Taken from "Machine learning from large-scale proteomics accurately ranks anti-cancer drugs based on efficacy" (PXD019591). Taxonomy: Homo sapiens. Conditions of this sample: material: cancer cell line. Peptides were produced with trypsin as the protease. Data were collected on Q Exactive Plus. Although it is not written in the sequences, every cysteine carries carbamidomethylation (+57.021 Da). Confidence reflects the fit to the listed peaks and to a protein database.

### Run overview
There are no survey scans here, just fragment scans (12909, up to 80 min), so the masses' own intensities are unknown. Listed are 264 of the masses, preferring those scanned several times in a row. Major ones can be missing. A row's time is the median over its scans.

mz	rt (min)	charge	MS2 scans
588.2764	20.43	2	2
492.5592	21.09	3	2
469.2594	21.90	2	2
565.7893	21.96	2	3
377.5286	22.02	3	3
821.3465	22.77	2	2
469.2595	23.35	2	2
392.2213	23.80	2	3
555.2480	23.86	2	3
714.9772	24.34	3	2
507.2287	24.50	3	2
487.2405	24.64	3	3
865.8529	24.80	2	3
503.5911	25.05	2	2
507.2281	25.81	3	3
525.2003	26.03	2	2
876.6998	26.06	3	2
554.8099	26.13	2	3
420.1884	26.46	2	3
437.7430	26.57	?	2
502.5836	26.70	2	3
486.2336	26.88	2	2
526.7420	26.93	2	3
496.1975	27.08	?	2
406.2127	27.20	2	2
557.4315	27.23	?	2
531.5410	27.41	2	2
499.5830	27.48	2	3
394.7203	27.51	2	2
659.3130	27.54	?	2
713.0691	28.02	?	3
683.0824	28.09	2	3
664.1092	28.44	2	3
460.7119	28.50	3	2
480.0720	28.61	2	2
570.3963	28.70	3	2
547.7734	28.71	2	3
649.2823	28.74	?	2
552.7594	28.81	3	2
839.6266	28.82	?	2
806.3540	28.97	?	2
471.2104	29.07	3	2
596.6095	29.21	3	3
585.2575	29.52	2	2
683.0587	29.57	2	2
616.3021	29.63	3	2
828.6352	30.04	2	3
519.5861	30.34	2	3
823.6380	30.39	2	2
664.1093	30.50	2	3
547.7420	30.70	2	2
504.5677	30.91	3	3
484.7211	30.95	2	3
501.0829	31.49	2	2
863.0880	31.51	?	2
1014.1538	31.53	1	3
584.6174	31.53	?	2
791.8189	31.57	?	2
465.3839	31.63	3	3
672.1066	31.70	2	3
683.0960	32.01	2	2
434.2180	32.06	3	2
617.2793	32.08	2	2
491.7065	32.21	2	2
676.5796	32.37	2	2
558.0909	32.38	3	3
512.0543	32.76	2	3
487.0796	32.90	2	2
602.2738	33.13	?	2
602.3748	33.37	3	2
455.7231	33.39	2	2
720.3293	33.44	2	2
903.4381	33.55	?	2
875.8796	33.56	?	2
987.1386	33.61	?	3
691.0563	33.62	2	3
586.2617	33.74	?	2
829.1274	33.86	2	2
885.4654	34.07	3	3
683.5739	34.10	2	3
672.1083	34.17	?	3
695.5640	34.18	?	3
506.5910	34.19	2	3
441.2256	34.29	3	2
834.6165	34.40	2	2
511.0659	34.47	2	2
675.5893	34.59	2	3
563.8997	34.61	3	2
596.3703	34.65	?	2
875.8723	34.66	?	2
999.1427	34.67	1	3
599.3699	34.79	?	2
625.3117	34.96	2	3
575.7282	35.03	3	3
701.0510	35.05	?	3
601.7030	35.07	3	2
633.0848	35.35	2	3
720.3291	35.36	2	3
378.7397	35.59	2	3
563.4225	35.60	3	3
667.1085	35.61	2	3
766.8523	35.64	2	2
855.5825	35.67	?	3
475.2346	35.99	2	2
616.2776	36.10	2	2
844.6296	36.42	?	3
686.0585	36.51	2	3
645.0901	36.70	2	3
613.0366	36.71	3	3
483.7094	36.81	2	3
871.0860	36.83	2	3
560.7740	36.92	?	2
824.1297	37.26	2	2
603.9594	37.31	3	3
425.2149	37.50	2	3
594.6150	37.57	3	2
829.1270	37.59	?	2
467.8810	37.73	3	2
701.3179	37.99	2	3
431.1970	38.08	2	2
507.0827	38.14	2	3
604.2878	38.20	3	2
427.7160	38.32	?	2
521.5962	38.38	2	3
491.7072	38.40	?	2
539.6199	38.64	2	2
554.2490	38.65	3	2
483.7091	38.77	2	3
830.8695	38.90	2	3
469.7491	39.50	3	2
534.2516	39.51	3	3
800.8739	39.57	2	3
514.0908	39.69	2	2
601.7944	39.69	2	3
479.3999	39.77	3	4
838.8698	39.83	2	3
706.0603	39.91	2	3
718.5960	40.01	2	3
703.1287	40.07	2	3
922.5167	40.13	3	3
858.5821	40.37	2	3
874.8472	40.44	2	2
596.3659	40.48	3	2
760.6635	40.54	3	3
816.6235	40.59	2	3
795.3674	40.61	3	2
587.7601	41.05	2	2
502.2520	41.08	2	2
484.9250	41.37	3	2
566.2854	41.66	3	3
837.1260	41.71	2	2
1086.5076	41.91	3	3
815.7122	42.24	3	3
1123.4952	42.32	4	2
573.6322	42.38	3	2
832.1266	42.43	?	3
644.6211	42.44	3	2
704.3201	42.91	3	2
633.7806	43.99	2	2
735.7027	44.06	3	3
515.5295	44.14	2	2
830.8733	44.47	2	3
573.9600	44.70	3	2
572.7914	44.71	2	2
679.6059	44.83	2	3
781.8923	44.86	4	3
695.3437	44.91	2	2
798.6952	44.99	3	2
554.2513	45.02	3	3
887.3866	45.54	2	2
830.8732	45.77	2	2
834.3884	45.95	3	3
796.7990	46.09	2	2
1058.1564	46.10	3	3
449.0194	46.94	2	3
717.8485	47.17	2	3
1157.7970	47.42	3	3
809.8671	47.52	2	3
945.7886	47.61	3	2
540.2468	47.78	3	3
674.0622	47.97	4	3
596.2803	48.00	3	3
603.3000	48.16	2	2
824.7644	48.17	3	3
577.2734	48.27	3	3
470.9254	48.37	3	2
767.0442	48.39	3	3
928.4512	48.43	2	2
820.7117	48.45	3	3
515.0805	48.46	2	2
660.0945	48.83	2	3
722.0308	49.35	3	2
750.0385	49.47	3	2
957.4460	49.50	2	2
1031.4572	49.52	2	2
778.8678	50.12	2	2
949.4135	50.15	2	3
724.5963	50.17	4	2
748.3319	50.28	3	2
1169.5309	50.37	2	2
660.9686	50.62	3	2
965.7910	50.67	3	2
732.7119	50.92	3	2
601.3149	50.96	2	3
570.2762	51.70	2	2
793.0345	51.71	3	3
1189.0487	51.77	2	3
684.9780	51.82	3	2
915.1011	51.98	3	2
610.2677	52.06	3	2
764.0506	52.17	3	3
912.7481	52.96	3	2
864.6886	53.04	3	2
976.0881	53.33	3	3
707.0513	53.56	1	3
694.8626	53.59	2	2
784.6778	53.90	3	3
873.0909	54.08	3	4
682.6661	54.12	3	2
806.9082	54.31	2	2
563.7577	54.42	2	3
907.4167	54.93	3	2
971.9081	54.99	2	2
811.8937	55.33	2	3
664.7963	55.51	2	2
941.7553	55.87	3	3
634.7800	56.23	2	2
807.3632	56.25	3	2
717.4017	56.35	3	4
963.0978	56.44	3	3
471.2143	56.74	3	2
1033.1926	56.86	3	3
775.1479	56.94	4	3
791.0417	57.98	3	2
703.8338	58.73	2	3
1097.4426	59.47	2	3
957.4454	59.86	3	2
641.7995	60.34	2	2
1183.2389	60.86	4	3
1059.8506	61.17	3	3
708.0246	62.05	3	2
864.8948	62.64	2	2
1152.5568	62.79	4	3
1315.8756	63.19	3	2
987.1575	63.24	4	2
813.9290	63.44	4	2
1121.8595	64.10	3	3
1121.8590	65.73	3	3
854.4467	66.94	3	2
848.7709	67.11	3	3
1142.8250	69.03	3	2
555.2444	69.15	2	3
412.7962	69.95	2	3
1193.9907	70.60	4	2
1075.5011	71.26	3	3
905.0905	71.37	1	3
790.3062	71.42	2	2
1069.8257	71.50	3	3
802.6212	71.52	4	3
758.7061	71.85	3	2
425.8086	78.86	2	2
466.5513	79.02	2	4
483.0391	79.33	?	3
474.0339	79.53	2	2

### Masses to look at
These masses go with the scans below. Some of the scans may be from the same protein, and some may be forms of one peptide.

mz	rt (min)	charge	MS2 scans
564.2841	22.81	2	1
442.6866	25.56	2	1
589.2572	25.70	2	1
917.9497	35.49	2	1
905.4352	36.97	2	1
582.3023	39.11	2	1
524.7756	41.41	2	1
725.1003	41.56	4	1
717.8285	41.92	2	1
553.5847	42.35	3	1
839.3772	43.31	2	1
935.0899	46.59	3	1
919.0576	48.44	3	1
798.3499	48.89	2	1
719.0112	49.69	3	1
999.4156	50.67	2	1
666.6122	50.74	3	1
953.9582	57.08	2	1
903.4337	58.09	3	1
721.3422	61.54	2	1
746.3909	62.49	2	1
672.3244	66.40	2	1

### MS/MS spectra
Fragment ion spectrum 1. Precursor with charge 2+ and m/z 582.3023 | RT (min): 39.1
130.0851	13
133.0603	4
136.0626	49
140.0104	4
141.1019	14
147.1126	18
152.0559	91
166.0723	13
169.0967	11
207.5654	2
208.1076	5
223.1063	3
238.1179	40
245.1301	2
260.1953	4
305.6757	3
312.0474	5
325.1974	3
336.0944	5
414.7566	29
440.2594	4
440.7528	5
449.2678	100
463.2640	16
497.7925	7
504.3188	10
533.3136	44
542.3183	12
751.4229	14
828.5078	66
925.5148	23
Sequence: APS(ph)PARPFLK
Confidence: 99%
Alternative assignments: nothing close
From: Microtubule cross-linking factor 1 (MTCL1, Q9Y4B5)
Fragment assignments:
- y1, 147.1126
- y2, 260.1953
- y4, 504.3188
- y7, 828.5078
- y7++, 414.7566
- b2, 169.0967
- b3, 336.0944
- y1-NH3, 130.0851
- y8-H3PO4++, 449.2678
- y9-H3PO4++, 497.7925
- b3-H3PO4, 238.1179
- a2, 141.1019
- precursor-H3PO4++, 533.3136
- int. PF, 245.1301
- int. PAR, 325.1974

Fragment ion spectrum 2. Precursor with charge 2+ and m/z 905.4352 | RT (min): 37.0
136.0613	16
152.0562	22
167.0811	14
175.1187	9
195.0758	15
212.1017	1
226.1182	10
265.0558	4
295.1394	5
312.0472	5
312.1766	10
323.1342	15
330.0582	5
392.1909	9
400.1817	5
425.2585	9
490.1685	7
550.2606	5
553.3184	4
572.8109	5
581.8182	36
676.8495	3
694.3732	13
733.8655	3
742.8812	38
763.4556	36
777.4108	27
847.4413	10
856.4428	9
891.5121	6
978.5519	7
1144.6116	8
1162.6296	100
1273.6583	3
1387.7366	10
Sequence: ASPS(ph)PQPSSQPLQIHR
Confidence: 90%
Alternative assignments: AS(ph)PSPQPSSQPLQIHR - 5%
The fragments leave the site open.
From: Echinoderm microtubule-associated protein-like 4 (EML4, Q9HC35)
Fragment assignments under the best match:
- y1, 175.1187
- y2, 312.1766
- y3, 425.2585
- y4, 553.3184
- y6, 763.4556
- y7, 891.5121
- y8, 978.5519
- y10, 1162.6296
- y10++, 581.8182
- y12, 1387.7366
- y12++, 694.3732
- y10-H2O, 1144.6116
- y10-H2O++, 572.8109
- y11-NH3, 1273.6583
- y14-H3PO4++, 777.4108
- b6-H3PO4, 550.2606
- precursor-H3PO4++, 856.4428
- int. PQ, 226.1182
- int. PS(ph), 265.0558
- int. QPSS, 400.1817
- int. PS(ph)PQ, 490.1685

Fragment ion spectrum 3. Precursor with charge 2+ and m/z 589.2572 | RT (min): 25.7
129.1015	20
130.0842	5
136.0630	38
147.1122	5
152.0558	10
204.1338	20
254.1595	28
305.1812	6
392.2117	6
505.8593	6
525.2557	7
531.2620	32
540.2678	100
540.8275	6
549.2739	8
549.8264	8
Sequence: RPAS(ph)MYSTGK
Confidence: 85%
Alternative assignments: RPASMY(ph)STGK - 10%
The fragments leave the site open.
From: Tripartite motif-containing protein 2 (TRIM2, Q9C040)
Fragment assignments under the best match:
- y1, 147.1122
- y2, 204.1338
- y3, 305.1812
- y4, 392.2117
- b2, 254.1595
- y1-H2O, 129.1015
- y1-NH3, 130.0842
- b5-H3PO4, 525.2557
- precursor-H3PO4++, 540.2678

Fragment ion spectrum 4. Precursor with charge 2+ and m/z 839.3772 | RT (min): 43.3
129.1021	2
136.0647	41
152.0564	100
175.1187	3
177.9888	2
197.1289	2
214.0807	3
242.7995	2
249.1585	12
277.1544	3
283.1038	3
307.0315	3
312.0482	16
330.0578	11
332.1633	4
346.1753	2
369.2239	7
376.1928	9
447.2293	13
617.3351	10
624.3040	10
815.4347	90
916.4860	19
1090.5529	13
Sequence: LYS(ph)SGSSTPTGLAGGSR
Confidence: 75%
Alternative assignments: LYSS(ph)GSSTPTGLAGGSR - 15%
The fragments leave the site open.
From: Signal-induced proliferation-associated 1-like protein 3 (SIPA1L3, O60292)
Fragment assignments under the best match:
- y1, 175.1187
- y4, 376.1928
- y5, 447.2293
- y7, 617.3351
- y9, 815.4347
- y10, 916.4860
- y12, 1090.5529
- b2, 277.1544
- b3-H3PO4, 346.1753
- a2, 249.1585

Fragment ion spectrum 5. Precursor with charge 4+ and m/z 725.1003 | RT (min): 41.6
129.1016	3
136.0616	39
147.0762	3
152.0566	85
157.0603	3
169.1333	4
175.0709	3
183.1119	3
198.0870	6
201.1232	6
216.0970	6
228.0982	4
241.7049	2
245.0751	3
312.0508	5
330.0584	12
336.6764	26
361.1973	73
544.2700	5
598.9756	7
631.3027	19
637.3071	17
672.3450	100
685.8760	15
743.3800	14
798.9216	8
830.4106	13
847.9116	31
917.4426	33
Sequence: SSS(ph)PALKPKPNPPSPENTASSAPVDWR
Confidence: 50%
Alternative assignments: SSSPALKPKPNPPS(ph)PENTASSAPVDWR - 35%
The fragments leave the site open.
From: Uncharacterized protein C6orf132 (C6orf132, Q5T0Z8)
Fragment assignments under the best match:
- y2, 361.1973
- y5, 672.3450
- y5++, 336.6764
- y6, 743.3800
- y7, 830.4106
- y8, 917.4426
- b2, 175.0709
- b16++, 847.9116
- b18+++, 637.3071
- b2-H2O, 157.0603
- b14-H3PO4++, 685.8760
- b16-H3PO4++, 798.9216
- a2, 147.0762
- int. NT-H2O, 198.0870
- int. NT, 216.0970

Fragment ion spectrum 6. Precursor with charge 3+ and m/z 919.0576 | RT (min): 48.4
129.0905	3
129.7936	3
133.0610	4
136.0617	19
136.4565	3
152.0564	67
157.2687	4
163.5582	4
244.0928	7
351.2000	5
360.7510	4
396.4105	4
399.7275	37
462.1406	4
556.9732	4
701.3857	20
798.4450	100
Sequence: DQPDGSSLS(ph)PAQS(ph)PSQSQPPAASSLR
Confidence: 15%
Alternative assignments: DQPDGSSLS(ph)PAQSPSQS(ph)QPPAASSLR - 10%; DQPDGSSLS(ph)PAQSPS(ph)QSQPPAASSLR - 5%; DQPDGSSLSPAQS(ph)PSQS(ph)QPPAASSLR - 5%
The fragments leave the site open.
From: Myosin phosphatase Rho-interacting protein (MPRIP, Q6WCQ1), if the peptide is right
Fragment assignments under the best match:
- y7, 701.3857
- y7++, 351.2000
- y8, 798.4450
- y8++, 399.7275
- b2, 244.0928

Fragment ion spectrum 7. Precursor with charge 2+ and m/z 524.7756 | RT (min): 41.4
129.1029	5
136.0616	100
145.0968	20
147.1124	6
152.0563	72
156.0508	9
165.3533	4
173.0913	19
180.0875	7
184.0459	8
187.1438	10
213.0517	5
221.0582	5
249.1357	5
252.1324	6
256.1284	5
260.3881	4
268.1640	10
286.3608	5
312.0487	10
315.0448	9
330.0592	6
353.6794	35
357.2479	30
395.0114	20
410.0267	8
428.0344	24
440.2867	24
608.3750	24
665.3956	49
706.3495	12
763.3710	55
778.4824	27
Sequence: ATLGPAT(ph)PLK
Confidence: 99%
Alternative assignments: nothing close
From: Uncharacterized protein C6orf132 (C6orf132, Q5T0Z8)
Fragment assignments:
- y1, 147.1124
- y3, 357.2479
- y6, 706.3495
- y6++, 353.6794
- y7, 763.3710
- b2, 173.0913
- y1-H2O, 129.1029
- y4-H3PO4, 440.2867
- y6-H3PO4, 608.3750
- y7-H3PO4, 665.3956
- y8-H3PO4, 778.4824
- b3-H2O, 268.1640
- a2, 145.0968

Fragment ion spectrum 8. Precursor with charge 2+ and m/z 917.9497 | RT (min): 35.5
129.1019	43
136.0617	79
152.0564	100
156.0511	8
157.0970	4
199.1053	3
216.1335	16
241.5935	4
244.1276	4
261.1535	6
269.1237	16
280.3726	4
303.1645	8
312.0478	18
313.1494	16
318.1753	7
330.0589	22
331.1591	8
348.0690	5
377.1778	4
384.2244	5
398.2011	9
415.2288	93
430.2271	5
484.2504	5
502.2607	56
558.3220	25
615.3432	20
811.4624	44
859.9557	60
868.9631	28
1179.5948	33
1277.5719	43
Sequence: VGVSSKPDSS(ph)PVLSPGNK
Confidence: 80%
Alternative assignments: VGVSSKPDS(ph)SPVLSPGNK - 20%
The fragments leave the site open.
From: Misshapen-like kinase 1 (MINK1, Q8N4C8)
Fragment assignments under the best match:
- y2, 261.1535
- y3, 318.1753
- y4, 415.2288
- y5, 502.2607
- y6, 615.3432
- y8, 811.4624
- y12, 1277.5719
- b2, 157.0970
- b5, 430.2271
- b6, 558.3220
- y2-NH3, 244.1276
- y4-NH3, 398.2011
- y5-H2O, 484.2504
- y12-H3PO4, 1179.5948
- a2, 129.1019
- precursor-H3PO4++, 868.9631
- int. SK, 216.1335
- int. PGN, 269.1237
- int. SSK, 303.1645
- int. GVSS, 331.1591

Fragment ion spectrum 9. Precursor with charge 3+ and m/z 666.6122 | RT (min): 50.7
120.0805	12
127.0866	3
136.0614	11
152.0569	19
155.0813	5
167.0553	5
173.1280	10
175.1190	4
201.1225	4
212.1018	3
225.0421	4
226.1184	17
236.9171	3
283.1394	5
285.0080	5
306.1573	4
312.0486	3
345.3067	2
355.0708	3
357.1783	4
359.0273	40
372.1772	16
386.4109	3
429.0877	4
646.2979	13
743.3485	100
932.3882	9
Sequence: SLSS(ph)PNCFGPQPGGPEMR
Confidence: 70%
Alternative assignments: SLS(ph)SPNCFGPQPGGPEMR - 20%
The fragments leave the site open.
From: Uncharacterized protein C6orf132 (C6orf132, Q5T0Z8)
Fragment assignments under the best match:
- y1, 175.1190
- y2, 306.1573
- y6, 646.2979
- y7, 743.3485
- y7++, 372.1772
- b2, 201.1225
- b4-H3PO4, 357.1783
- b9-H3PO4, 932.3882
- a2, 173.1280
- int. GP-CO, 127.0866
- int. GP, 155.0813
- int. PN, 212.1018
- int. PQ, 226.1184
- int. GPQ, 283.1394
- F immonium, 120.0805

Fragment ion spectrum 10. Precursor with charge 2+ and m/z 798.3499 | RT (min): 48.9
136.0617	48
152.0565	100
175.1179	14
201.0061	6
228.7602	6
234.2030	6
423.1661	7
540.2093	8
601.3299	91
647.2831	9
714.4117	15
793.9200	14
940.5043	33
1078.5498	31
Sequence: ATGDGSS(ph)PELPSLER
Confidence: 65%
Alternative assignments: ATGDGS(ph)SPELPSLER - 20%; AT(ph)GDGSSPELPSLER - 5%
The fragments leave the site open.
From: Zinc finger protein 106 (ZNF106, Q9H2Y7)
Fragment assignments under the best match:
- y1, 175.1179
- y5, 601.3299
- y6, 714.4117
- y8, 940.5043

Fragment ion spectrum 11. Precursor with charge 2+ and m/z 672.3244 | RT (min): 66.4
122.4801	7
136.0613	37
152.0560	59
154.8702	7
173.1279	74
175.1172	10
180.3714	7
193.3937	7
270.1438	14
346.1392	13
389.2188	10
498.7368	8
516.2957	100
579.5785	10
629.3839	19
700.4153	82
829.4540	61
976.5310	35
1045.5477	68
Sequence: TVS(ph)FEALPIMR
Confidence: 85%
Alternative assignments: T(ph)VSFEALPIMR - 15%
The fragments leave the site open.
From: Serine/threonine-protein phosphatase 6 regulatory ankyrin repeat subunit A (ANKRD28, O15084)
Fragment assignments under the best match:
- y1, 175.1172
- y4, 516.2957
- y5, 629.3839
- y6, 700.4153
- y7, 829.4540
- y8, 976.5310
- y9-H3PO4, 1045.5477
- b3-H3PO4, 270.1438
- a2, 173.1279

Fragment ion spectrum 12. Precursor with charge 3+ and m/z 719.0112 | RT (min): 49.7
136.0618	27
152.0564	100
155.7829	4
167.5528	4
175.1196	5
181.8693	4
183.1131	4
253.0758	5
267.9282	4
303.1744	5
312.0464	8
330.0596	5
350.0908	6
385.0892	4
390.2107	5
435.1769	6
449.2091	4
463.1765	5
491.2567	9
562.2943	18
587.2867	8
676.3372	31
Sequence: LS(ph)PGSYPTVIQQQNATSQR
Confidence: 75%
Alternative assignments: LSPGS(ph)YPTVIQQQNATSQR - 10%
The fragments leave the site open.
From: Nuclear factor of activated T-cells, cytoplasmic 2 (NFATC2, Q13469)
Fragment assignments under the best match:
- y1, 175.1196
- y2, 303.1744
- y3, 390.2107
- y4, 491.2567
- y5, 562.2943
- y6, 676.3372
- b2-H3PO4, 183.1131
- b6-H3PO4, 587.2867

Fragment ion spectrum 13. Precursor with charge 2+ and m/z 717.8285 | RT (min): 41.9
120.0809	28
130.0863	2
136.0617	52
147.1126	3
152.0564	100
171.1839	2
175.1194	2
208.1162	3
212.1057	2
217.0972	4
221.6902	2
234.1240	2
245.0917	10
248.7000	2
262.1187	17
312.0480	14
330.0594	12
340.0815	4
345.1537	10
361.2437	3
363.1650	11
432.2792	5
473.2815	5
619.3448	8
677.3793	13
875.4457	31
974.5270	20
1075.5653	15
Sequence: FNTVS(ph)ESGTATLK
Confidence: 95%
Alternative assignments: nothing close
From: Uncharacterized protein C6orf132 (C6orf132, Q5T0Z8)
Fragment assignments:
- y1, 147.1126
- y3, 361.2437
- y4, 432.2792
- y7, 677.3793
- b2, 262.1187
- b3, 363.1650
- y1-NH3, 130.0863
- y9-H3PO4, 875.4457
- y11-H3PO4, 1075.5653
- b2-NH3, 245.0917
- b3-H2O, 345.1537
- a2, 234.1240
- F immonium, 120.0809

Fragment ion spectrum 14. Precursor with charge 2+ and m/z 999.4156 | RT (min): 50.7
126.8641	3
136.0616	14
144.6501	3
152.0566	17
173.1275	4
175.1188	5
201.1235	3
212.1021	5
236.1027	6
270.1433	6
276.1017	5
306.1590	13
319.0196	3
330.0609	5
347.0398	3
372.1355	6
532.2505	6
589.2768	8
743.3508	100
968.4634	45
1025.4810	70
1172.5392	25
Sequence: SLSS(ph)PNCFGPQPGGPEMR
Confidence: 60%
Alternative assignments: SLS(ph)SPNCFGPQPGGPEMR - 35%
The fragments leave the site open.
From: Uncharacterized protein C6orf132 (C6orf132, Q5T0Z8)
Fragment assignments under the best match:
- y1, 175.1188
- y2, 306.1590
- y4, 532.2505
- y5, 589.2768
- y7, 743.3508
- y9, 968.4634
- y10, 1025.4810
- y11, 1172.5392
- b2, 201.1235
- b3-H2O, 270.1433
- a2, 173.1275
- int. PN, 212.1021
- int. PNC, 372.1355

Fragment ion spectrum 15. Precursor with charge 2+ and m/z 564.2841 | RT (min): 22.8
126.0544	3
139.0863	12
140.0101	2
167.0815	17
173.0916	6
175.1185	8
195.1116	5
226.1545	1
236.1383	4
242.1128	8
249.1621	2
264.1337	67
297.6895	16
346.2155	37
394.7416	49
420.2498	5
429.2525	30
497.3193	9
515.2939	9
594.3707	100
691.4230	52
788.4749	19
Sequence: TAS(ph)PPPPPKR
Confidence: 99%
Alternative assignments: nothing close
From: Serine/arginine repetitive matrix protein 1 (SRRM1, Q8IYB3)
Fragment assignments:
- y1, 175.1185
- y4, 497.3193
- y5, 594.3707
- y5++, 297.6895
- y6, 691.4230
- y6++, 346.2155
- y7, 788.4749
- y7++, 394.7416
- b2, 173.0916
- y8-H3PO4++, 429.2525
- b3-H3PO4, 242.1128
- precursor-H3PO4++, 515.2939
- int. PP, 195.1116
- int. PK, 226.1545

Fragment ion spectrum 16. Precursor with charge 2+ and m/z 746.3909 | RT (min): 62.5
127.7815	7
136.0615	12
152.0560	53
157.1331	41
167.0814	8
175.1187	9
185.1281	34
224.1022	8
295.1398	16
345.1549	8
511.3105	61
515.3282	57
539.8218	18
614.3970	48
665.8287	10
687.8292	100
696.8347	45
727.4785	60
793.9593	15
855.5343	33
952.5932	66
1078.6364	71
Sequence: ALMGS(ph)PQLVAAVVR
Confidence: 99%
Alternative assignments: nothing close
From: Junction plakoglobin (JUP, P14923)
Fragment assignments:
- y1, 175.1187
- y5, 515.3282
- y6, 614.3970
- y7, 727.4785
- y8, 855.5343
- y9, 952.5932
- b2, 185.1281
- y10-H3PO4++, 511.3105
- y11-H3PO4, 1078.6364
- y11-H3PO4++, 539.8218
- a2, 157.1331

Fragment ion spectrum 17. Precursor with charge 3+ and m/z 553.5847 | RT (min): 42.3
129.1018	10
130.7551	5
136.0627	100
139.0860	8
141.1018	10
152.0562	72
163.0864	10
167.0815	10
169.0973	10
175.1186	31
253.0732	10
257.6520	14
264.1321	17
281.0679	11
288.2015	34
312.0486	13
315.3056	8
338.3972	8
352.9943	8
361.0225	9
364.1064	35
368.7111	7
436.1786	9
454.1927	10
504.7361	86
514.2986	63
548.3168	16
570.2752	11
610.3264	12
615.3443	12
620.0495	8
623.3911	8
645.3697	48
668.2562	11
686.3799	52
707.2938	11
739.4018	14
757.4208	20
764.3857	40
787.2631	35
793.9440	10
Sequence: S(ph)PSPPDGSPAATPEIR
Confidence: 70%
Alternative assignments: SPS(ph)PPDGSPAATPEIR - 20%; SPSPPDGS(ph)PAATPEIR - 5%
The fragments leave the site open.
From: Myc box-dependent-interacting protein 1 (BIN1, O00499)
Fragment assignments under the best match:
- y1, 175.1186
- y2, 288.2015
- y4, 514.2986
- y4++, 257.6520
- y5, 615.3443
- y6, 686.3799
- y7, 757.4208
- y7-H2O, 739.4018
- b2-H3PO4, 167.0815
- b8-H3PO4, 707.2938
- b8-H2O, 787.2631
- int. PPDGS, 454.1927

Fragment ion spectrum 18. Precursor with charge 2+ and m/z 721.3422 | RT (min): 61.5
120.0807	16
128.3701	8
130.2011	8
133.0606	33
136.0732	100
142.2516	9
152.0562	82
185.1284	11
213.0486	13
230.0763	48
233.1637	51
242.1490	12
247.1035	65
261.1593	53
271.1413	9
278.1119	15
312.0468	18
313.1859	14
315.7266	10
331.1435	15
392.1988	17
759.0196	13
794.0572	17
Sequence: LFMAQALQEYNN
Confidence: 90%
Alternative assignments: nothing close
From: Eukaryotic translation initiation factor 3 subunit H (EIF3H, O15372)
Fragment assignments:
- y1, 133.0606
- y2, 247.1035
- b2, 261.1593
- b3, 392.1988
- y2-NH3, 230.0763
- a2, 233.1637
- int. AL, 185.1284
- int. LQ, 242.1490
- int. AQA, 271.1413
- int. YN, 278.1119
- int. QAL, 313.1859
- int. MAQ, 331.1435
- F immonium, 120.0807
- Y immonium, 136.0732

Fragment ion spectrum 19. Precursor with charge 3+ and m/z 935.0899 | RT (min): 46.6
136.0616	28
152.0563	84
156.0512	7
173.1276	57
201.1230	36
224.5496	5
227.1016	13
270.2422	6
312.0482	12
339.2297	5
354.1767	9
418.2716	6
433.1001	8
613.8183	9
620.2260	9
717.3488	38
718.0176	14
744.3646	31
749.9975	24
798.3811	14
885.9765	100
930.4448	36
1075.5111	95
Sequence: SLEPEPQQSLEDGS(ph)PAKGEPSQAWR
Confidence: 50%
Alternative assignments: SLEPEPQQS(ph)LEDGSPAKGEPSQAWR - 10%
The fragments leave the site open.
From: Protein HID1 (HID1, Q8IV36), if the peptide is right
Fragment assignments under the best match:
- y6, 744.3646
- y8, 930.4448
- y11++, 613.8183
- b2, 201.1230
- y20-H3PO4++, 1075.5111
- a2, 173.1276
- int. EP, 227.1016
- int. PQQ, 354.1767

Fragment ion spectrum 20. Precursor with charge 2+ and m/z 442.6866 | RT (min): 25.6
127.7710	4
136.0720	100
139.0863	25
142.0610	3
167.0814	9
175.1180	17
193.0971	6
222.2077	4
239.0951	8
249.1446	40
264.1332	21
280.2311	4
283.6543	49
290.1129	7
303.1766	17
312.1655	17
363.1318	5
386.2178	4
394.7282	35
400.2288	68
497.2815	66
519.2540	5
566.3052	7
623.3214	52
Sequence: YGS(ph)PPQR
Confidence: 95%
Alternative assignments: nothing close
From: Protein CASC3 (CASC3, O15234)
Fragment assignments:
- y1, 175.1180
- y2, 303.1766
- y3, 400.2288
- y4, 497.2815
- y4++, 249.1446
- y5-H3PO4, 566.3052
- y5-H3PO4++, 283.6543
- y6-H3PO4, 623.3214
- y6-H3PO4++, 312.1655
- b3-H3PO4, 290.1129
- a2, 193.0971

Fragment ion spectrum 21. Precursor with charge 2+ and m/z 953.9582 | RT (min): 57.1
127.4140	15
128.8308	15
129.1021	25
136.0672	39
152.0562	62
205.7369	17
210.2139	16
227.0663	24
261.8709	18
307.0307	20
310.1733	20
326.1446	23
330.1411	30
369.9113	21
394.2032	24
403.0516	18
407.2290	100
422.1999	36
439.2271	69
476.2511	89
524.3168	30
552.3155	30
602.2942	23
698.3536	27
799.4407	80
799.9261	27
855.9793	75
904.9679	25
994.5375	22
Sequence: IPGGNIYIS(ph)PLKS(ph)PYK
Confidence: 60%
Alternative assignments: IPGGNIY(ph)ISPLKS(ph)PYK - 30%
The fragments leave the site open.
From: Retinoblastoma-associated protein (RB1, P06400)
Fragment assignments under the best match:
- y2, 310.1733
- y3, 407.2290
- b5, 439.2271
- b6, 552.3155
- y1-H2O, 129.1021
- y4-H3PO4, 476.2511
- b5-NH3, 422.1999
- b7-NH3, 698.3536
- b10-H3PO4, 994.5375
- a6, 524.3168
- precursor-H3PO4++, 904.9679
- int. PGGN, 326.1446
- int. PGGNIY, 602.2942

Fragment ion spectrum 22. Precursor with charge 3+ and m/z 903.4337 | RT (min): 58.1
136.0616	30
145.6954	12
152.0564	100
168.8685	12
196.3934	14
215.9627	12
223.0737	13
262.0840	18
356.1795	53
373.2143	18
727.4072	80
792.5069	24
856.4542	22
Sequence: NM(ox)TVEQLLTGSPTS(ph)PTVEPEKPTR
Confidence: 25%
Alternative assignments: NM(ox)TVEQLLTGS(ph)PTSPTVEPEKPTR - 20%
The fragments leave the site open.
From: (E3-independent) E2 ubiquitin-conjugating enzyme (UBE2O, Q9C0C9), if the peptide is right
Fragment assignments under the best match:
- y3, 373.2143
- y6, 727.4072
- y7, 856.4542
- b2, 262.0840

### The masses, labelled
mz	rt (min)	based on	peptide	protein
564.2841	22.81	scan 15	TAS(ph)PPPPPKR	SRRM1
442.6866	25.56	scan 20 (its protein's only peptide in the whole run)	YGS(ph)PPQR	CASC3 (rests on one peptide)
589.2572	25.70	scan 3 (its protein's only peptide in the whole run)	RPAS(ph)MYSTGK (site uncertain)	TRIM2 (rests on one peptide)
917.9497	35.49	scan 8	VGVSSKPDSS(ph)PVLSPGNK (site uncertain)	MINK1
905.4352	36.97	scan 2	ASPS(ph)PQPSSQPLQIHR (site uncertain)	EML4
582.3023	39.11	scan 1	APS(ph)PARPFLK	MTCL1
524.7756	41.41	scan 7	ATLGPAT(ph)PLK	C6orf132
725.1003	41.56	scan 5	SSS(ph)PALKPKPNPPSPENTASSAPVDWR (site uncertain)	C6orf132
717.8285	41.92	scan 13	FNTVS(ph)ESGTATLK	C6orf132
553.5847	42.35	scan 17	S(ph)PSPPDGSPAATPEIR (site uncertain)	BIN1
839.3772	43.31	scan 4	LYS(ph)SGSSTPTGLAGGSR (site uncertain)	SIPA1L3
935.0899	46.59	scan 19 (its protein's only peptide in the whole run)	SLEPEPQQSLEDGS(ph)PAKGEPSQAWR (only a guess)	HID1, if the peptide is right (rests on one peptide)
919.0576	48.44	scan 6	DQPDGSSLS(ph)PAQS(ph)PSQSQPPAASSLR (only a guess)	MPRIP, if the peptide is right
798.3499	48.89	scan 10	ATGDGSS(ph)PELPSLER (site uncertain)	ZNF106
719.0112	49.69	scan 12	LS(ph)PGSYPTVIQQQNATSQR (site uncertain)	NFATC2
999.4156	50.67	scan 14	SLSS(ph)PNCFGPQPGGPEMR (site uncertain)	C6orf132
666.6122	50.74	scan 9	SLSS(ph)PNCFGPQPGGPEMR (site uncertain)	C6orf132
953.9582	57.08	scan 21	IPGGNIYIS(ph)PLKS(ph)PYK (site uncertain)	RB1
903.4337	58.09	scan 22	NM(ox)TVEQLLTGSPTS(ph)PTVEPEKPTR (only a guess)	UBE2O, if the peptide is right
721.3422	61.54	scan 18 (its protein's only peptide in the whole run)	LFMAQALQEYNN	EIF3H (rests on one peptide)
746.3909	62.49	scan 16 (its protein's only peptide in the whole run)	ALMGS(ph)PQLVAAVVR	JUP (rests on one peptide)
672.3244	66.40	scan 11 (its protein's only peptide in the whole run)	TVS(ph)FEALPIMR (site uncertain)	ANKRD28 (rests on one peptide)

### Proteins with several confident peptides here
- Scans 5, 7, 9, 13 and 14: 4 peptides of Uncharacterized protein C6orf132 (C6orf132, Q5T0Z8). These scans cover residues 58-70, 436-462, 665-674 and 1085-1102 of its 1188 residues.